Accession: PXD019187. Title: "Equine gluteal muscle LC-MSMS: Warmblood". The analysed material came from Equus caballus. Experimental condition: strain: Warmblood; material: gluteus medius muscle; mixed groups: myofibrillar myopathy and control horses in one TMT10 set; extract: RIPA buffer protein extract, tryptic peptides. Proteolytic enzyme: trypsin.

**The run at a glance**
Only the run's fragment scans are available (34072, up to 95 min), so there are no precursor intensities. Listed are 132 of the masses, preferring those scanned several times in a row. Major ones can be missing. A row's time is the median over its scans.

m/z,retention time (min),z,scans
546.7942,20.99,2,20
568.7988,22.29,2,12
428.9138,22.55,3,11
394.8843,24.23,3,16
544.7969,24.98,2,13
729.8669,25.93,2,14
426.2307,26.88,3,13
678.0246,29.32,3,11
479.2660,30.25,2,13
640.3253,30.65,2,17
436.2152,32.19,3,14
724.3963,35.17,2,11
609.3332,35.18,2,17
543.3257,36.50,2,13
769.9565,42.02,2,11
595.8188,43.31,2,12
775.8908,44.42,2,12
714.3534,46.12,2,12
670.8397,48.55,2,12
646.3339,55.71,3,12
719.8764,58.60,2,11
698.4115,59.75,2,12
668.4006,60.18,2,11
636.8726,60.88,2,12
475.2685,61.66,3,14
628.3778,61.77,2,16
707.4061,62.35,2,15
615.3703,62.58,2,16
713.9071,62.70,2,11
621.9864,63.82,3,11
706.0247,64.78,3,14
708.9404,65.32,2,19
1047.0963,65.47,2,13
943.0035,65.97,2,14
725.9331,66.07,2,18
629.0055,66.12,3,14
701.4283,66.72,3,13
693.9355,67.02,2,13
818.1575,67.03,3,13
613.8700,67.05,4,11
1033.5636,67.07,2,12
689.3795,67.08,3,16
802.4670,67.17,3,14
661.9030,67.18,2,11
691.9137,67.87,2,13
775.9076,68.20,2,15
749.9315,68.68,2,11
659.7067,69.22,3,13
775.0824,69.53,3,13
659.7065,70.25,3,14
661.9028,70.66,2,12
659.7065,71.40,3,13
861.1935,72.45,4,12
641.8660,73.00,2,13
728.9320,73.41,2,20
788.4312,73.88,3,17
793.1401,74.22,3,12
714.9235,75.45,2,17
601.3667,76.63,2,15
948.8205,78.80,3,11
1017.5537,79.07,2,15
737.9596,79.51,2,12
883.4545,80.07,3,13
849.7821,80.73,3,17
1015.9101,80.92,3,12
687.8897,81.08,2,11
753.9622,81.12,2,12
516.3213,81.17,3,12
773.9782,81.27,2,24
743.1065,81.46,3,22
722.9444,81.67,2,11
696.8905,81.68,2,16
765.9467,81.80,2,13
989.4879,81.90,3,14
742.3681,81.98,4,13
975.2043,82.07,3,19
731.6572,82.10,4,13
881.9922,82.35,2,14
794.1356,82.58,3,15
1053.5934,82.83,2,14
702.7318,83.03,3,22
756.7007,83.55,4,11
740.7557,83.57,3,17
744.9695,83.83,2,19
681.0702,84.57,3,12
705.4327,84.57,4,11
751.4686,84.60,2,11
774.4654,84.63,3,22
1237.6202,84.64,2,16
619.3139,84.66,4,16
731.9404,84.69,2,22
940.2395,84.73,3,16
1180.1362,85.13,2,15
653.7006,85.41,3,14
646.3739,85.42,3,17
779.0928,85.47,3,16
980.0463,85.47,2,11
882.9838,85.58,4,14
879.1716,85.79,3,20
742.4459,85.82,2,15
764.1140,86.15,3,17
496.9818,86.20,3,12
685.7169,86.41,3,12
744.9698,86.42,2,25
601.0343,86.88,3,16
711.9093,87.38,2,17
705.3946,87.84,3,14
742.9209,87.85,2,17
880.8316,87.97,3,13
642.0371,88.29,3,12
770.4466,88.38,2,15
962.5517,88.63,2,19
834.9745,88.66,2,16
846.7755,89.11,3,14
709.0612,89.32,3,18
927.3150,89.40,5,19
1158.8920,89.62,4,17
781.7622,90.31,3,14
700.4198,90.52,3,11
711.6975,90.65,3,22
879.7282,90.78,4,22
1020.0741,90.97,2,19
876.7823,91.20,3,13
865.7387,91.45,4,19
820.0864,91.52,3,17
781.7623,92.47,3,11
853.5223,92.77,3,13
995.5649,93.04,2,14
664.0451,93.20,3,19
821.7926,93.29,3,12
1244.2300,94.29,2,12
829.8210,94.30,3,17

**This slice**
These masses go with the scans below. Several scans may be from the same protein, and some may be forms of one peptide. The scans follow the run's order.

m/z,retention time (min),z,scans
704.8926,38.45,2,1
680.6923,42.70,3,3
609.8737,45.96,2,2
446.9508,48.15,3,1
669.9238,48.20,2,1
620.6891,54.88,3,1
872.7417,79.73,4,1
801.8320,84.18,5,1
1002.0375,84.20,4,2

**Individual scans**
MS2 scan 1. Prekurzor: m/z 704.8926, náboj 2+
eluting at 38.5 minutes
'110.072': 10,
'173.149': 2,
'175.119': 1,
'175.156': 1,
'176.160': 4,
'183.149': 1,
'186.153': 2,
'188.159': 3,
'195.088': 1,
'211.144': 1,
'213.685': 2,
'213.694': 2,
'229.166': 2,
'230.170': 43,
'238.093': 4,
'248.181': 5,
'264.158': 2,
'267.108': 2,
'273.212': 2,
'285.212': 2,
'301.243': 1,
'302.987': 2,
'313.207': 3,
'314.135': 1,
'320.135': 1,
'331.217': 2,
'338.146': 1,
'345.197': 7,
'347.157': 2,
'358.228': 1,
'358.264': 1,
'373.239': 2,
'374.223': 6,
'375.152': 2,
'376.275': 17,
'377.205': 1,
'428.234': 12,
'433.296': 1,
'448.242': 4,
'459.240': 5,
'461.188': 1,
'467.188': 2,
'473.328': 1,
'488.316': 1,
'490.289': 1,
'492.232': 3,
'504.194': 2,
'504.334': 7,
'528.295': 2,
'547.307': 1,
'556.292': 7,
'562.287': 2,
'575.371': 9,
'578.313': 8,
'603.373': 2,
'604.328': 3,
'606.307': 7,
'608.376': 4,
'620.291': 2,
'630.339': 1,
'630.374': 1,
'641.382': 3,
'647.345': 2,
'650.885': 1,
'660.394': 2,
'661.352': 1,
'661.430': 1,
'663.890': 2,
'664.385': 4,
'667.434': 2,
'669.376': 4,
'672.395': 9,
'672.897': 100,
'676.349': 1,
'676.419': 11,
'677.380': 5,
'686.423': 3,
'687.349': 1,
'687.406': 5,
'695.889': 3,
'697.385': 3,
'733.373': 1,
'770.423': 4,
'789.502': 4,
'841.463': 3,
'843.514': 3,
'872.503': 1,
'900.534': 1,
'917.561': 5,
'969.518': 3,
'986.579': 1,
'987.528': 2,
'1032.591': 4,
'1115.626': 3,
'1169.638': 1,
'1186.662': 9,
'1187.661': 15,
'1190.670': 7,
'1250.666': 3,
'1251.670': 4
Assignments:
y1 376.275
y2 504.334
y3 575.371
y4 676.419
y5 789.502
y6 917.561
y7 1032.591
b1 377.205
b2 492.232
b3 620.291
b4 733.373
y1-H2O 358.264
y6-NH3 900.534
b2-CH4SO 428.234
b3-CH4SO 556.292
b4-CH4SO 669.376
b5-CH4SO 770.423
b6-CH4SO 841.463
b7-CH4SO 969.518
precursor-CH4SO 2+ 672.897
precursor-H2O 2+ 695.889
whole tag 230.170
Possible peptides: {"[TMT6plex]-M[Oxidation]DQITAQK[TMT6plex]": "90%"}
Protein: Synaptopodin-2 (SYNPO2, F6QCJ5)

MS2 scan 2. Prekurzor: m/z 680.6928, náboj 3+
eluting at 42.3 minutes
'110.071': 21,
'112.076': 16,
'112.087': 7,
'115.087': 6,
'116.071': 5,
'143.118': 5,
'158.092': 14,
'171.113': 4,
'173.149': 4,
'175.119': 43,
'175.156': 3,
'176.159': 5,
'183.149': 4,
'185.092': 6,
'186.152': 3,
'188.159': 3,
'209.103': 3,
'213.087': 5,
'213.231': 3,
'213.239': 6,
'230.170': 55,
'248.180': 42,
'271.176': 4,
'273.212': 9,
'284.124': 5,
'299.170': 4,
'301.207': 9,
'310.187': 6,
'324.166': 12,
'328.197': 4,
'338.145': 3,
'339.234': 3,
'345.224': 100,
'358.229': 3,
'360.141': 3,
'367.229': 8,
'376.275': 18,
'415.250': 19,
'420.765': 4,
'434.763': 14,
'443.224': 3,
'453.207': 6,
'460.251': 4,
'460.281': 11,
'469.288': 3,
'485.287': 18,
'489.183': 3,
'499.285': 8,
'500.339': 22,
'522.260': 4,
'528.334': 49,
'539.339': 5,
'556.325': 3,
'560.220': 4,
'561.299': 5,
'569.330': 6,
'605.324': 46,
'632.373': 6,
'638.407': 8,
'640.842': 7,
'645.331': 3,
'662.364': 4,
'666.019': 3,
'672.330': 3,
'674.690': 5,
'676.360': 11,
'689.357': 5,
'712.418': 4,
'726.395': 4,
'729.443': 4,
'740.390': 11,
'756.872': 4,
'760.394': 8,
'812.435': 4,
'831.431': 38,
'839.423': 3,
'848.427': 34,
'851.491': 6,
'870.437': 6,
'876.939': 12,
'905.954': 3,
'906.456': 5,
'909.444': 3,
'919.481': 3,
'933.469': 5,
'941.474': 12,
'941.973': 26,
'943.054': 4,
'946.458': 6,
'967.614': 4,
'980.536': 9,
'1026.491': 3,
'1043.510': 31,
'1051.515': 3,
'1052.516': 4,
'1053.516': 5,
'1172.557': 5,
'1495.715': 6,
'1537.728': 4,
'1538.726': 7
Assignments:
y1 175.119
y3 345.224
y4 460.251
y5 561.299
y6 689.357
y7 760.394
y8 831.431
y9 946.458
y10 1043.510
y10 2+ 522.260
y11 1172.557
y14 2+ 756.872
y17 2+ 870.437
b1 301.207
b2 358.229
b3 415.250
b4 528.334
b6 712.418
b7 2+ 434.763
b8 2+ 499.285
b10 2+ 605.324
b11 2+ 640.842
b12 2+ 676.360
b13 2+ 740.390
b15 2+ 848.427
b16 2+ 876.939
y1-NH3 158.092
y2-NH3 271.176
y3-NH3 328.197
y4-NH3 443.224
y6-NH3 672.330
y10-NH3 1026.491
y14-NH3 1495.715
b7-NH3 851.491
b8-NH3 980.536
b15-H2O 2+ 839.423
a1 273.212
a4 500.339
precursor-H2O 3+ 674.690
internal GI-CO 143.118
internal GI 171.113
internal PS 185.092
internal PD 213.087
internal PDA 284.124
imm R-NH3 112.087
whole tag 230.170
Possible peptides: {"[TMT6plex]-AGGIPSREPDAAQTDGLR": "99%"}
Protein: Synaptopodin-2 (SYNPO2, F6QCJ5)

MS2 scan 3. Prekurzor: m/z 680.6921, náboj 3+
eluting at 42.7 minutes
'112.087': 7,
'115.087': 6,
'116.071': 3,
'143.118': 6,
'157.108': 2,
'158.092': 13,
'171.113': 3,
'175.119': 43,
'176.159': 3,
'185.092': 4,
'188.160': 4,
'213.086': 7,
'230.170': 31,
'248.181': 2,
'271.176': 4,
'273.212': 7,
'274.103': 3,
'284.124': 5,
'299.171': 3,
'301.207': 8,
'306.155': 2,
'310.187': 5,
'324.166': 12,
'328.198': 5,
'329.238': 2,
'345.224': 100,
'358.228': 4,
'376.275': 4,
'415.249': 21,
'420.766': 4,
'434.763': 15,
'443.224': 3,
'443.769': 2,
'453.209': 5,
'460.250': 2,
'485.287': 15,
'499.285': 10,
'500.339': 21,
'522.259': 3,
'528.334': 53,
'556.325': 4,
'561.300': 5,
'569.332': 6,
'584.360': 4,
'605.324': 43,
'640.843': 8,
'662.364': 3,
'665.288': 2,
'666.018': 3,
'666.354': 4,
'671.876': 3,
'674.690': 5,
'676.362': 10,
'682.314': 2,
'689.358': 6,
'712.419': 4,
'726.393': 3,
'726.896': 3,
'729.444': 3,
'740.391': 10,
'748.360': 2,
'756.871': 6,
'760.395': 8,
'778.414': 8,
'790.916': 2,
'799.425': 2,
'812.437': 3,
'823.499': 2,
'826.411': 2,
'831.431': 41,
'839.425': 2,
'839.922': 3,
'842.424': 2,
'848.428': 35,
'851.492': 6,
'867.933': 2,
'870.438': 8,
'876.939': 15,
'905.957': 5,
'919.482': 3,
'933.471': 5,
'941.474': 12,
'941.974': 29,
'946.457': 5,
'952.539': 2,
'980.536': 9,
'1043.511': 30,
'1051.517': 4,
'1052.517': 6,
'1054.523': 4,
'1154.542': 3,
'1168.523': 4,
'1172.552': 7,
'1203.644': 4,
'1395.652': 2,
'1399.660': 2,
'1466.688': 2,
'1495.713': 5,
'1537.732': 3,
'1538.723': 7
The same precursor as scan 2 and at about the same time. The peaks in common include that scan's y7, y8, y9, y10, y10 2+, y11, y14 2+ and y17 2+.
Assignments:
y1 175.119
y3 345.224
y4 460.250
y5 561.300
y6 689.358
y7 760.395
y8 831.431
y9 946.457
y10 1043.511
y10 2+ 522.259
y11 1172.552
y14 2+ 756.871
y17 2+ 870.438
b1 301.207
b2 358.228
b3 415.249
b4 528.334
b6 712.419
b7 2+ 434.763
b8 2+ 499.285
b10 2+ 605.324
b11 2+ 640.843
b12 2+ 676.362
b13 2+ 740.391
b14 2+ 790.916
b15 2+ 848.428
b16 2+ 876.939
y1-H2O 157.108
y1-NH3 158.092
y2-NH3 271.176
y3-NH3 328.198
y4-NH3 443.224
y11-H2O 1154.542
y14-NH3 1495.713
y14-NH3 2+ 748.360
b7-NH3 851.492
b8-NH3 980.536
b15-H2O 2+ 839.425
b15-NH3 2+ 839.922
b16-H2O 2+ 867.933
a1 273.212
a4 500.339
precursor-H2O 3+ 674.690
internal GI-CO 143.118
internal GI 171.113
internal PS 185.092
internal PD 213.086
internal TDG 274.103
internal PDA 284.124
internal PSREPD 682.314
imm R-NH3 112.087
whole tag 230.170
Possible peptides: {"[TMT6plex]-AGGIPSREPDAAQTDGLR": "99%"}
Protein: Synaptopodin-2 (SYNPO2, F6QCJ5)

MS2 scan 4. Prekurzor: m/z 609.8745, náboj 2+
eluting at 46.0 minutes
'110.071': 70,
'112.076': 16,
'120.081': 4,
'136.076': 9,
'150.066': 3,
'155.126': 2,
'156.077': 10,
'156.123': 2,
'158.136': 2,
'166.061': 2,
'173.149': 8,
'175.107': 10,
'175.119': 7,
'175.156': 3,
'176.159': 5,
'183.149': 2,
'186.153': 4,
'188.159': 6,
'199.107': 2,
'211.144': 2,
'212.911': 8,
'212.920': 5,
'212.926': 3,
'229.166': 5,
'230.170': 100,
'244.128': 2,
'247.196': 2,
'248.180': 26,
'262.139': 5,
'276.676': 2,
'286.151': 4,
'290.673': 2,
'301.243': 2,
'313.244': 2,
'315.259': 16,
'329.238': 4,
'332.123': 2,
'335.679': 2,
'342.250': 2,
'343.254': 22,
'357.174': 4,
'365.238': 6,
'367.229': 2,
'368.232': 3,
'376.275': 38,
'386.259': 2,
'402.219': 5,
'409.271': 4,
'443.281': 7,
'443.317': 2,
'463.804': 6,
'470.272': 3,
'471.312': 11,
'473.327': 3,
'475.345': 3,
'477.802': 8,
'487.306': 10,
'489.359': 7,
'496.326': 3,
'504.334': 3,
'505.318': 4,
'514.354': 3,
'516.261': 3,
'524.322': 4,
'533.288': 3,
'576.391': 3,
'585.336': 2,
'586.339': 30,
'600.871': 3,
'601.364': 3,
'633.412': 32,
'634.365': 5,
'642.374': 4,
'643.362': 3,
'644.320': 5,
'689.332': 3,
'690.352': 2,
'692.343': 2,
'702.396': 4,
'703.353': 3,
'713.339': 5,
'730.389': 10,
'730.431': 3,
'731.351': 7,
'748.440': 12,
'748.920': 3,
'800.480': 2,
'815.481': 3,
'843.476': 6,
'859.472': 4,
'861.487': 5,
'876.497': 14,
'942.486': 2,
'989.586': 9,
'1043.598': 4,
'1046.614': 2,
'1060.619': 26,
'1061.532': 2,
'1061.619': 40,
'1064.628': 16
Assignments:
y1 376.275
y2 489.359
y3 576.391
y4 633.412
y5 748.440
y6 876.497
b1 343.254
b2 471.312
b3 586.339
b4 643.362
b5 730.389
b6 843.476
y5-H2O 730.431
y6-NH3 859.472
a1 315.259
a2 443.317
a5 702.396
a6 815.481
precursor-H2O 2+ 600.871
precursor-NH3 2+ 601.364
whole tag 230.170
Possible peptides: {"[TMT6plex]-LQDGSIK[TMT6plex]": "98%"}
Protein: Protein-L-isoaspartate(D-aspartate) O-methyltransferase (PCMT1, A0A3Q2I233)

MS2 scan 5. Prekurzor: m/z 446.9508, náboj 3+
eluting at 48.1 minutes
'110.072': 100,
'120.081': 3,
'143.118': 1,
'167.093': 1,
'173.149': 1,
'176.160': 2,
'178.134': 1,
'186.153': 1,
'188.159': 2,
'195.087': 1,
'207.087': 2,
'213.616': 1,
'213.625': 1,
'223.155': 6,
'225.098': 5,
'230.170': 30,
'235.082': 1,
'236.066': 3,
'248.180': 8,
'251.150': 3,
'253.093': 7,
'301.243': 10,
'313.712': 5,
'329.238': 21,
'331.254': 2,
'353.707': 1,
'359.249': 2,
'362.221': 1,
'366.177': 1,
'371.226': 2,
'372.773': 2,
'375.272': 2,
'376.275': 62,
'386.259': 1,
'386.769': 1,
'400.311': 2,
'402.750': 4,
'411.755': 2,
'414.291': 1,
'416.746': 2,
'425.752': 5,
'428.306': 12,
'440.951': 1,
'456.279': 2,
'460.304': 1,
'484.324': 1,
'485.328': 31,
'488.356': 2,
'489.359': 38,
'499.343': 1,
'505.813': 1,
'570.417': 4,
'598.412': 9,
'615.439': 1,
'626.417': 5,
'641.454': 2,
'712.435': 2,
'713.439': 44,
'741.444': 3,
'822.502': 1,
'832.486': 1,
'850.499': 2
Assignments:
y1 376.275
y2 489.359
y3 626.417
y3 2+ 313.712
y4 741.444
y4 2+ 371.226
y6 2+ 456.279
y7 2+ 505.813
b1 329.238
b2 428.306
b3 485.328
b4 598.412
b5 713.439
b6 850.499
b6 2+ 425.752
y1-NH3 359.249
y4-H2O 2+ 362.221
b6-H2O 832.486
b6-H2O 2+ 416.746
a1 301.243
a2 400.311
a4 570.417
a6 822.502
precursor-H2O 3+ 440.951
internal HI-CO 223.155
internal DH-CO 225.098
internal HI 251.150
internal DH 253.093
internal IDH 366.177
imm H 110.072
whole tag 230.170
Possible peptides: {"[TMT6plex]-VVGIDHIK[TMT6plex]": "99%"}
Protein: Protein-L-isoaspartate(D-aspartate) O-methyltransferase (PCMT1, A0A3Q2I233)

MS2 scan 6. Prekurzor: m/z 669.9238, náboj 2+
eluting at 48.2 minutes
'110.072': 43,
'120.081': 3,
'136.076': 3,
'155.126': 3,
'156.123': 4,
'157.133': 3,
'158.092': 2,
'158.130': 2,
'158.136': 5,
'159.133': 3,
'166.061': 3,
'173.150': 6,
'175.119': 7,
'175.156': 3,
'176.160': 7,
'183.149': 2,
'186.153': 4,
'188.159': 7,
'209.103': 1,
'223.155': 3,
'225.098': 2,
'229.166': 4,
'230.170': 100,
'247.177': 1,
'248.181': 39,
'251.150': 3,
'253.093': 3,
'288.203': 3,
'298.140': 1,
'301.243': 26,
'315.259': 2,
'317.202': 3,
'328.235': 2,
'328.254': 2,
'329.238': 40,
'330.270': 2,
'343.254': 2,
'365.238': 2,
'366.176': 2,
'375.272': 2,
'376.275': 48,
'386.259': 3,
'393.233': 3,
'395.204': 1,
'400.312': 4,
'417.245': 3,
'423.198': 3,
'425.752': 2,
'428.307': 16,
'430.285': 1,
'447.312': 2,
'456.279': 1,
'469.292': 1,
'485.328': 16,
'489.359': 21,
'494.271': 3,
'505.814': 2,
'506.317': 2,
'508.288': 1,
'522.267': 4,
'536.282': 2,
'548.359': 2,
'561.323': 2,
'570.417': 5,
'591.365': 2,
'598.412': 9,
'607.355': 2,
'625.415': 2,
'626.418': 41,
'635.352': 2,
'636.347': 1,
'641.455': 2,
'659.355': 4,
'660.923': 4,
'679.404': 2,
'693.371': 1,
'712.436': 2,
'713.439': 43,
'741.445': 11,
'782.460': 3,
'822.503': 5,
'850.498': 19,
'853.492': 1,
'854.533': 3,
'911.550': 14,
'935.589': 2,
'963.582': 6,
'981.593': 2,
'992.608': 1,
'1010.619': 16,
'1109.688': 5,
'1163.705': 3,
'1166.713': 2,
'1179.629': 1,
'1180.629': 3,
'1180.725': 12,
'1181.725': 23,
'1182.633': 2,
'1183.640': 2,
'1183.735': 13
Same neutral mass as scan 5, at another charge and at about the same time. Recurring here: that scan's b6, b6 2+, y1, y2, y3, y4, y6 2+ and y7 2+.
Assignments:
y1 376.275
y2 489.359
y3 626.418
y4 741.445
y5 854.533
y6 911.550
y6 2+ 456.279
y7 1010.619
y7 2+ 505.814
b1 329.238
b2 428.307
b3 485.328
b4 598.412
b5 713.439
b6 850.498
b6 2+ 425.752
b7 963.582
y7-H2O 992.608
a1 301.243
a2 400.312
a4 570.417
a6 822.503
a7 935.589
precursor-H2O 2+ 660.923
internal HI-CO 223.155
internal DH-CO 225.098
internal HI 251.150
internal DH 253.093
internal IDH 366.176
internal GIDH 423.198
imm H 110.072
whole tag 230.170
y7 2+ M+1 506.317
Possible peptides: {"[TMT6plex]-VVGIDHIK[TMT6plex]": "99%"}
Protein: Protein-L-isoaspartate(D-aspartate) O-methyltransferase (PCMT1, A0A3Q2I233)

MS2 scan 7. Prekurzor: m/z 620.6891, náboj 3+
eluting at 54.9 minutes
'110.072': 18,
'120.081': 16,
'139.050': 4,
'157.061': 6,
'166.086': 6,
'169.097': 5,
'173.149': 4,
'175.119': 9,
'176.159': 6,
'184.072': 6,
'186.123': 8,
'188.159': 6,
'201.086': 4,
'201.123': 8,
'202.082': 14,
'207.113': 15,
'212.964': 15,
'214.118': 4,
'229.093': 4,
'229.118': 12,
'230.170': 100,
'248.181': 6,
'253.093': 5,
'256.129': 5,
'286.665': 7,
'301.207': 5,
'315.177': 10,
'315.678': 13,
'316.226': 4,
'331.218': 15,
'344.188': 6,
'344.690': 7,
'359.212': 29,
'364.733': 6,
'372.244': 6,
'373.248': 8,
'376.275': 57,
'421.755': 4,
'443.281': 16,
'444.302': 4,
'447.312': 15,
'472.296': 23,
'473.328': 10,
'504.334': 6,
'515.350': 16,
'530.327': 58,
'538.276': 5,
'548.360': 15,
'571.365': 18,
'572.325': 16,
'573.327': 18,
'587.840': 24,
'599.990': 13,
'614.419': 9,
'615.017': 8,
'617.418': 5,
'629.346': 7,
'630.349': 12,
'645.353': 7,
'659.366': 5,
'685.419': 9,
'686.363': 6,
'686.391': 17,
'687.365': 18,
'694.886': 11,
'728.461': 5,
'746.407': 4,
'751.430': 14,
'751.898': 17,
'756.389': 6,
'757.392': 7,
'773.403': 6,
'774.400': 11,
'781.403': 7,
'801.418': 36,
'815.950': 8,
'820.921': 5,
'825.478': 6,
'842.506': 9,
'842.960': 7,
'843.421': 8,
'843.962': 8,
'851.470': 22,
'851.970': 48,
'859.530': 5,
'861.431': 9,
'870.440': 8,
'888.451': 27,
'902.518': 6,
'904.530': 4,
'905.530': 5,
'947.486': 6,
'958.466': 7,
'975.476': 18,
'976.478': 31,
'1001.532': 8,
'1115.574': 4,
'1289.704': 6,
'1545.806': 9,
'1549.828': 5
Assignments:
y1 376.275
y3 2+ 316.226
y4 2+ 373.248
y5 859.530
y7 2+ 530.327
y8 2+ 587.840
y9 1289.704
y9 2+ 645.353
y10 2+ 694.886
y11 2+ 751.430
b1 359.212
b2 472.296
b3 571.365
b4 686.391
b5 801.418
b6 888.451
b7 1001.532
b8 1115.574
y2-NH3 515.350
y3-NH3 614.419
y4-NH3 728.461
y4-NH3 2+ 364.733
y5-NH3 842.506
y5-NH3 2+ 421.755
b6-H2O 870.440
a1 331.218
a2 444.302
precursor-NH3 3+ 615.017
whole tag 230.170
Possible peptides: {"[TMT6plex]-ELVDDSINNVRK[TMT6plex]": "99%"}
Protein: Protein-L-isoaspartate(D-aspartate) O-methyltransferase (PCMT1, A0A3Q2I233)

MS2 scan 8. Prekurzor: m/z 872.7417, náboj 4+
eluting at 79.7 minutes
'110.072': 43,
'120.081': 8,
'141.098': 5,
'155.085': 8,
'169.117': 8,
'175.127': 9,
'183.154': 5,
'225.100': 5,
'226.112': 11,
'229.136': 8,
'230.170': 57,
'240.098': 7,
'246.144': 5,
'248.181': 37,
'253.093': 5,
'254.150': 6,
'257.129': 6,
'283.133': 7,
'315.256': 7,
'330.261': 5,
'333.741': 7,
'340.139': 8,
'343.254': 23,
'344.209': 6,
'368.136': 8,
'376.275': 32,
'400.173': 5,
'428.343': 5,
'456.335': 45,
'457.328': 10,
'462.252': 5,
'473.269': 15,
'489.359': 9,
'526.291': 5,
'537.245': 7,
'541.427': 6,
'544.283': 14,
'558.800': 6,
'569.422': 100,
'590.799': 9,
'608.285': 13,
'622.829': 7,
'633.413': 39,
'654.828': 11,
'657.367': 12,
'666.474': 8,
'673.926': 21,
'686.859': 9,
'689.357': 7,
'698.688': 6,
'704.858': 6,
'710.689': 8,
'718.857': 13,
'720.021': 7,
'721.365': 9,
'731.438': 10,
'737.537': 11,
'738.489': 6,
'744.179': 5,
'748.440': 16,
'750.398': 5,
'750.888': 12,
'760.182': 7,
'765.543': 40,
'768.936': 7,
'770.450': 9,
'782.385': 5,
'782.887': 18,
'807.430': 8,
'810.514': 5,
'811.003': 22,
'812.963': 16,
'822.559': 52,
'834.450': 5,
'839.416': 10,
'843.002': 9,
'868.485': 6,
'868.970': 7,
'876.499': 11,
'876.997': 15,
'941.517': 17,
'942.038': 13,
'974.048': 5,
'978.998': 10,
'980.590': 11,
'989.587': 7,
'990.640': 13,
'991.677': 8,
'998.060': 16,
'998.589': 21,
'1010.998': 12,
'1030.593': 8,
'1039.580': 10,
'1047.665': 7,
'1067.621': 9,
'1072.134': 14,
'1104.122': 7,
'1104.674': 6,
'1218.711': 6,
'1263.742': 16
Compared with scan 4, the neutral mass is about 2269.20 Da heavier. Recurring here: scan 4's b1, y1, y2, y4, y5 and y6.
Assignments:
y1 376.275
y2 489.359
y4 633.413
y5 748.440
y6 876.499
y7 989.587
y8 2+ 673.926
y9 2+ 731.438
y10 2+ 812.963
y11 2+ 876.997
y12 2+ 941.517
y13 2+ 998.060
b1 343.254
b2 456.335
b3 569.422
b4 666.474
b5 765.543
b6 822.559
a1 315.256
a2 428.343
a3 541.427
precursor-NH3 4+ 868.485
internal PVG 254.150
whole tag 230.170
Possible peptides: {"[TMT6plex]-LILPVGPAGGNQM[Oxidation]LEQYDK[TMT6plex]LQDGSIK[TMT6plex]": "99%"}
Protein: Protein-L-isoaspartate(D-aspartate) O-methyltransferase (PCMT1, A0A3Q2I233)

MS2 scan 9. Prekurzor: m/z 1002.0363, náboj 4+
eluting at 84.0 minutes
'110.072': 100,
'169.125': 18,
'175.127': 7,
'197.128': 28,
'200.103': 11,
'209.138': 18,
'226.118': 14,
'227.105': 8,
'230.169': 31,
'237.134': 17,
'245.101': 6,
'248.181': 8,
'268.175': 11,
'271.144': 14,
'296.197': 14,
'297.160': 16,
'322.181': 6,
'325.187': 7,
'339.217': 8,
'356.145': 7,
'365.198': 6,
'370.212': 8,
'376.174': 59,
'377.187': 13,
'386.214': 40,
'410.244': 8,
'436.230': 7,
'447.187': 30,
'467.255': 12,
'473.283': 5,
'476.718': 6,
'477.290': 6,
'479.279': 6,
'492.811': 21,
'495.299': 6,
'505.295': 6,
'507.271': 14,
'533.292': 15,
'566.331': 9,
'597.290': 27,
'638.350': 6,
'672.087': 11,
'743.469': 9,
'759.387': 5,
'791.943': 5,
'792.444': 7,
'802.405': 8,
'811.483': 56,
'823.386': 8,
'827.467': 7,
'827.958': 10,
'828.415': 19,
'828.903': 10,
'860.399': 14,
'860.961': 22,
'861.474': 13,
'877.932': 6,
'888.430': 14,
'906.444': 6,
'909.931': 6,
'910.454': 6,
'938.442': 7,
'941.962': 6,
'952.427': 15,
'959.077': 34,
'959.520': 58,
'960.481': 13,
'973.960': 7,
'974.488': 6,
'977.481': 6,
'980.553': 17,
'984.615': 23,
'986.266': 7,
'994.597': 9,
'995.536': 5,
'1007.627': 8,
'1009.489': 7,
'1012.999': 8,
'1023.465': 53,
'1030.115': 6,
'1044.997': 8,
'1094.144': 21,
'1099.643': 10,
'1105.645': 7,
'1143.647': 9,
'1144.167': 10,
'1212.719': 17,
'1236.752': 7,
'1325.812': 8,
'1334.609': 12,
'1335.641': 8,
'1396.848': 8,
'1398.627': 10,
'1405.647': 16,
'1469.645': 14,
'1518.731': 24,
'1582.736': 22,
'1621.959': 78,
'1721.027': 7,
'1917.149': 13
Assignments:
y4 386.214
y5 743.469
y7 984.615
y7 2+ 492.811
y8 1099.643
y9 1212.719
y10 1325.812
y11 1396.848
y13 1621.959
y13 2+ 811.483
y14 1721.027
y16 1917.149
y16 2+ 959.077
y17 2+ 994.597
y18 2+ 1030.115
y20 2+ 1094.144
b3 597.290
b5 823.386
b6 952.427
b7 1023.465
b11 1469.645
b12 1582.736
b13 2+ 860.399
b14 2+ 909.931
b15 2+ 938.442
b16 2+ 973.960
b17 2+ 1009.489
b18 2+ 1044.997
b3-CH4SO 533.292
b5-CH4SO 759.387
b6-CH4SO 888.430
b10-CH4SO 1334.609
b11-CH4SO 1405.647
b12-CH4SO 1518.731
internal PV 197.128
internal QA 200.103
internal HV-CO 209.138
internal PQ 226.118
internal HV 237.134
internal PVV 296.197
internal VPQ 325.187
internal PEE 356.145
internal GYPE 447.187
internal PQALLD 638.350
imm H 110.072
whole tag 230.169
Possible peptides: {"[TMT6plex]-M[Oxidation]GYPEEAPYDAIHVGAAAPVVPQALLDQLK[TMT6plex]PGGR": "99%"}
Protein: Protein-L-isoaspartate(D-aspartate) O-methyltransferase (PCMT1, A0A3Q2I233)

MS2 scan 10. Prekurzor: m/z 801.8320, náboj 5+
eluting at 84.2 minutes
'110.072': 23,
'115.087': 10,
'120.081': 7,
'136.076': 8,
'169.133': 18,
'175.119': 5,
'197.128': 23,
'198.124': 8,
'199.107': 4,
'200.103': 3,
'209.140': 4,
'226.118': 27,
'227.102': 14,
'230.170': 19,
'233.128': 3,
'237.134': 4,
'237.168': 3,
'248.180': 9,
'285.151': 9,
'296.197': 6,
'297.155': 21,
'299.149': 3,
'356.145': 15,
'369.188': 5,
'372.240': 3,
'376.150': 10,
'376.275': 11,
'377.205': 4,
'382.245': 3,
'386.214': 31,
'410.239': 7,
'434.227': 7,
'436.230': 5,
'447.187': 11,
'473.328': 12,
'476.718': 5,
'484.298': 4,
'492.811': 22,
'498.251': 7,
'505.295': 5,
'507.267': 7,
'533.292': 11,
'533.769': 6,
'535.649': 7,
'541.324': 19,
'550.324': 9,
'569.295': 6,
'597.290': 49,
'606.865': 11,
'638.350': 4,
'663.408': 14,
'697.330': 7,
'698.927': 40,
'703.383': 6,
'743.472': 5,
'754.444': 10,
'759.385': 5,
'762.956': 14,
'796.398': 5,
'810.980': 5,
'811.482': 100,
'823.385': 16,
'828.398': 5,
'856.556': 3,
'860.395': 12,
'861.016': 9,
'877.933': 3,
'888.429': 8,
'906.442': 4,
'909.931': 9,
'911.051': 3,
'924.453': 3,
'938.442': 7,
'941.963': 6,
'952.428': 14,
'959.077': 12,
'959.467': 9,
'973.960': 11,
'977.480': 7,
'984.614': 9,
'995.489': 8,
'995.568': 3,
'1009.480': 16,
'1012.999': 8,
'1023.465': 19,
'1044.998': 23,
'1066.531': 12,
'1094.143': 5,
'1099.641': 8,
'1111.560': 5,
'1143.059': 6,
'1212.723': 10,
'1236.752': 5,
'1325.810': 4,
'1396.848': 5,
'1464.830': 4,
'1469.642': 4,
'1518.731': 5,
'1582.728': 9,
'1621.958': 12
Same neutral mass as scan 9, in a different charge state and at about the same time. Recurring here: that scan's y8, y9, y10, y11, y13, y13 2+, y16 2+ and y20 2+.
Assignments:
y1 175.119
y4 386.214
y5 743.472
y5 2+ 372.240
y6 856.556
y7 984.614
y7 2+ 492.811
y8 1099.641
y8 2+ 550.324
y9 1212.723
y9 2+ 606.865
y10 1325.810
y10 2+ 663.408
y11 1396.848
y11 2+ 698.927
y12 2+ 762.956
y13 1621.958
y13 2+ 811.482
y13 3+ 541.324
y14 2+ 861.016
y16 2+ 959.077
y20 2+ 1094.143
b1 377.205
b2 434.227
b3 597.290
b5 823.385
b6 952.428
b7 1023.465
b11 1469.642
b12 1582.728
b13 2+ 860.395
b14 2+ 909.931
b15 2+ 938.442
b16 2+ 973.960
b17 2+ 1009.480
b18 2+ 1044.998
b20 2+ 1143.059
y4-NH3 369.188
y7-NH3 2+ 484.298
y12-NH3 2+ 754.444
b3-CH4SO 533.292
b5-CH4SO 759.385
b6-CH4SO 888.429
b7-CH4SO 959.467
b12-CH4SO 1518.731
a3 569.295
internal PV-CO 169.133
internal PV 197.128
internal PQ-CO 198.124
internal PE-CO 199.107
internal QA 200.103
internal HV-CO 209.140
internal PQ 226.118
internal PE 227.102
internal HV 237.134
internal PVV 296.197
internal PQA 297.155
internal PEE 356.145
internal PYD 376.150
internal PQAL 410.239
internal GYPE 447.187
internal PQALLD 638.350
internal PYDAIH 697.330
imm H 110.072
imm Y 136.076
whole tag 230.170
Possible peptides: {"[TMT6plex]-M[Oxidation]GYPEEAPYDAIHVGAAAPVVPQALLDQLK[TMT6plex]PGGR": "99%"}
Protein: Protein-L-isoaspartate(D-aspartate) O-methyltransferase (PCMT1, A0A3Q2I233)

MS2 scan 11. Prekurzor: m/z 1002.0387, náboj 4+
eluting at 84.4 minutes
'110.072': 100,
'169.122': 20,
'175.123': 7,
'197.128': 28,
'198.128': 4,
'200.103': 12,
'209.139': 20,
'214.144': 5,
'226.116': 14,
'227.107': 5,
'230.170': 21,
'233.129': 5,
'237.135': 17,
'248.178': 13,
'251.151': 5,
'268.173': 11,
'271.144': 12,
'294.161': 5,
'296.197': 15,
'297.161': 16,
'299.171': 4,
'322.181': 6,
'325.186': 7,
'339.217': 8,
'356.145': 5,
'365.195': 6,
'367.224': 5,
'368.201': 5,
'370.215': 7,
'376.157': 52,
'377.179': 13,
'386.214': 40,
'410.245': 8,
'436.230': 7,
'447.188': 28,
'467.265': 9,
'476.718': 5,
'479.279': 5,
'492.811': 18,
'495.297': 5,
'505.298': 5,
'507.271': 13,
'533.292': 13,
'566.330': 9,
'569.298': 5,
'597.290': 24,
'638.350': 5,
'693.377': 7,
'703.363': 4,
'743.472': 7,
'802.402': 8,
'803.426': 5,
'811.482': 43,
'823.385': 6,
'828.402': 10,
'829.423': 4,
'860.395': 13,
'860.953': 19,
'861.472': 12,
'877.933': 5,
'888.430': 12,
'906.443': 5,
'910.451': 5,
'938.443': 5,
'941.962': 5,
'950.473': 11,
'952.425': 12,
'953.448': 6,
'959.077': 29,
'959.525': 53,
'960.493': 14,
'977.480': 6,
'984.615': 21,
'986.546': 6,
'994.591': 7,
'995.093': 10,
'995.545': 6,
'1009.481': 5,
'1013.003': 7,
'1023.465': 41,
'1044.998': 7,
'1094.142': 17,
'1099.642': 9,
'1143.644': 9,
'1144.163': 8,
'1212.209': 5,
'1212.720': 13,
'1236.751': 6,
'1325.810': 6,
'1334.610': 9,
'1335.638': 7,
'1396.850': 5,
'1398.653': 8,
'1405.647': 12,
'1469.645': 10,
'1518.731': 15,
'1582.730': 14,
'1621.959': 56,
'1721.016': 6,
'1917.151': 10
The same neutral mass as scan 10, in a different charge state and at about the same time. Shared peaks include that scan's y8, y9, y10, y11, y13, y13 2+, y16 2+ and y20 2+.
Assignments:
y4 386.214
y5 743.472
y7 984.615
y7 2+ 492.811
y8 1099.642
y9 1212.720
y10 1325.810
y11 1396.850
y13 1621.959
y13 2+ 811.482
y14 1721.016
y16 1917.151
y16 2+ 959.077
y17 2+ 994.591
y20 2+ 1094.142
y22 2+ 1212.209
b3 597.290
b5 823.385
b6 952.425
b7 1023.465
b11 1469.645
b12 1582.730
b13 2+ 860.395
b15 2+ 938.443
b17 2+ 1009.481
b18 2+ 1044.998
b3-CH4SO 533.292
b6-CH4SO 888.430
b10-CH4SO 1334.610
b11-CH4SO 1405.647
b12-CH4SO 1518.731
a3 569.298
internal PV 197.128
internal QA 200.103
internal HV-CO 209.139
internal PQ 226.116
internal HV 237.135
internal IH 251.151
internal PVV 296.197
internal VGAA 299.171
internal VPQ 325.186
internal PEE 356.145
internal HVGA 365.195
internal GYPE 447.188
internal PQALLD 638.350
imm H 110.072
whole tag 230.170
y17 2+ M+1 995.093
Possible peptides: {"[TMT6plex]-M[Oxidation]GYPEEAPYDAIHVGAAAPVVPQALLDQLK[TMT6plex]PGGR": "99%"}
Protein: Protein-L-isoaspartate(D-aspartate) O-methyltransferase (PCMT1, A0A3Q2I233)

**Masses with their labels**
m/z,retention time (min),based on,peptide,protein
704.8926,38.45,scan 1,[TMT6plex]-M[Oxidation]DQITAQK[TMT6plex],SYNPO2
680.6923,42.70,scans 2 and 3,[TMT6plex]-AGGIPSREPDAAQTDGLR,SYNPO2
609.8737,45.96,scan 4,[TMT6plex]-LQDGSIK[TMT6plex],PCMT1
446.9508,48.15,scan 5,[TMT6plex]-VVGIDHIK[TMT6plex],PCMT1
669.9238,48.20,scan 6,[TMT6plex]-VVGIDHIK[TMT6plex],PCMT1
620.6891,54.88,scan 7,[TMT6plex]-ELVDDSINNVRK[TMT6plex],PCMT1
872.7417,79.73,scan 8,[TMT6plex]-LILPVGPAGGNQM[Oxidation]LEQYDK[TMT6plex]LQDGSIK[TMT6plex],PCMT1
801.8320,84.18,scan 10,[TMT6plex]-M[Oxidation]GYPEEAPYDAIHVGAAAPVVPQALLDQLK[TMT6plex]PGGR,PCMT1
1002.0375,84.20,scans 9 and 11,[TMT6plex]-M[Oxidation]GYPEEAPYDAIHVGAAAPVVPQALLDQLK[TMT6plex]PGGR,PCMT1

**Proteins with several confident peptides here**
- Scans 1, 2 and 3: 2 peptides of Synaptopodin-2 (SYNPO2, F6QCJ5). These scans cover residues 502-509 and 514-531 of its 1264 residues.
- Scans 4, 5, 6, 7, 8, 9, 10 and 11: 5 peptides of Protein-L-isoaspartate(D-aspartate) O-methyltransferase (PCMT1, A0A3Q2I233). These scans cover residues 166-185 and 205-264 of its 341 residues.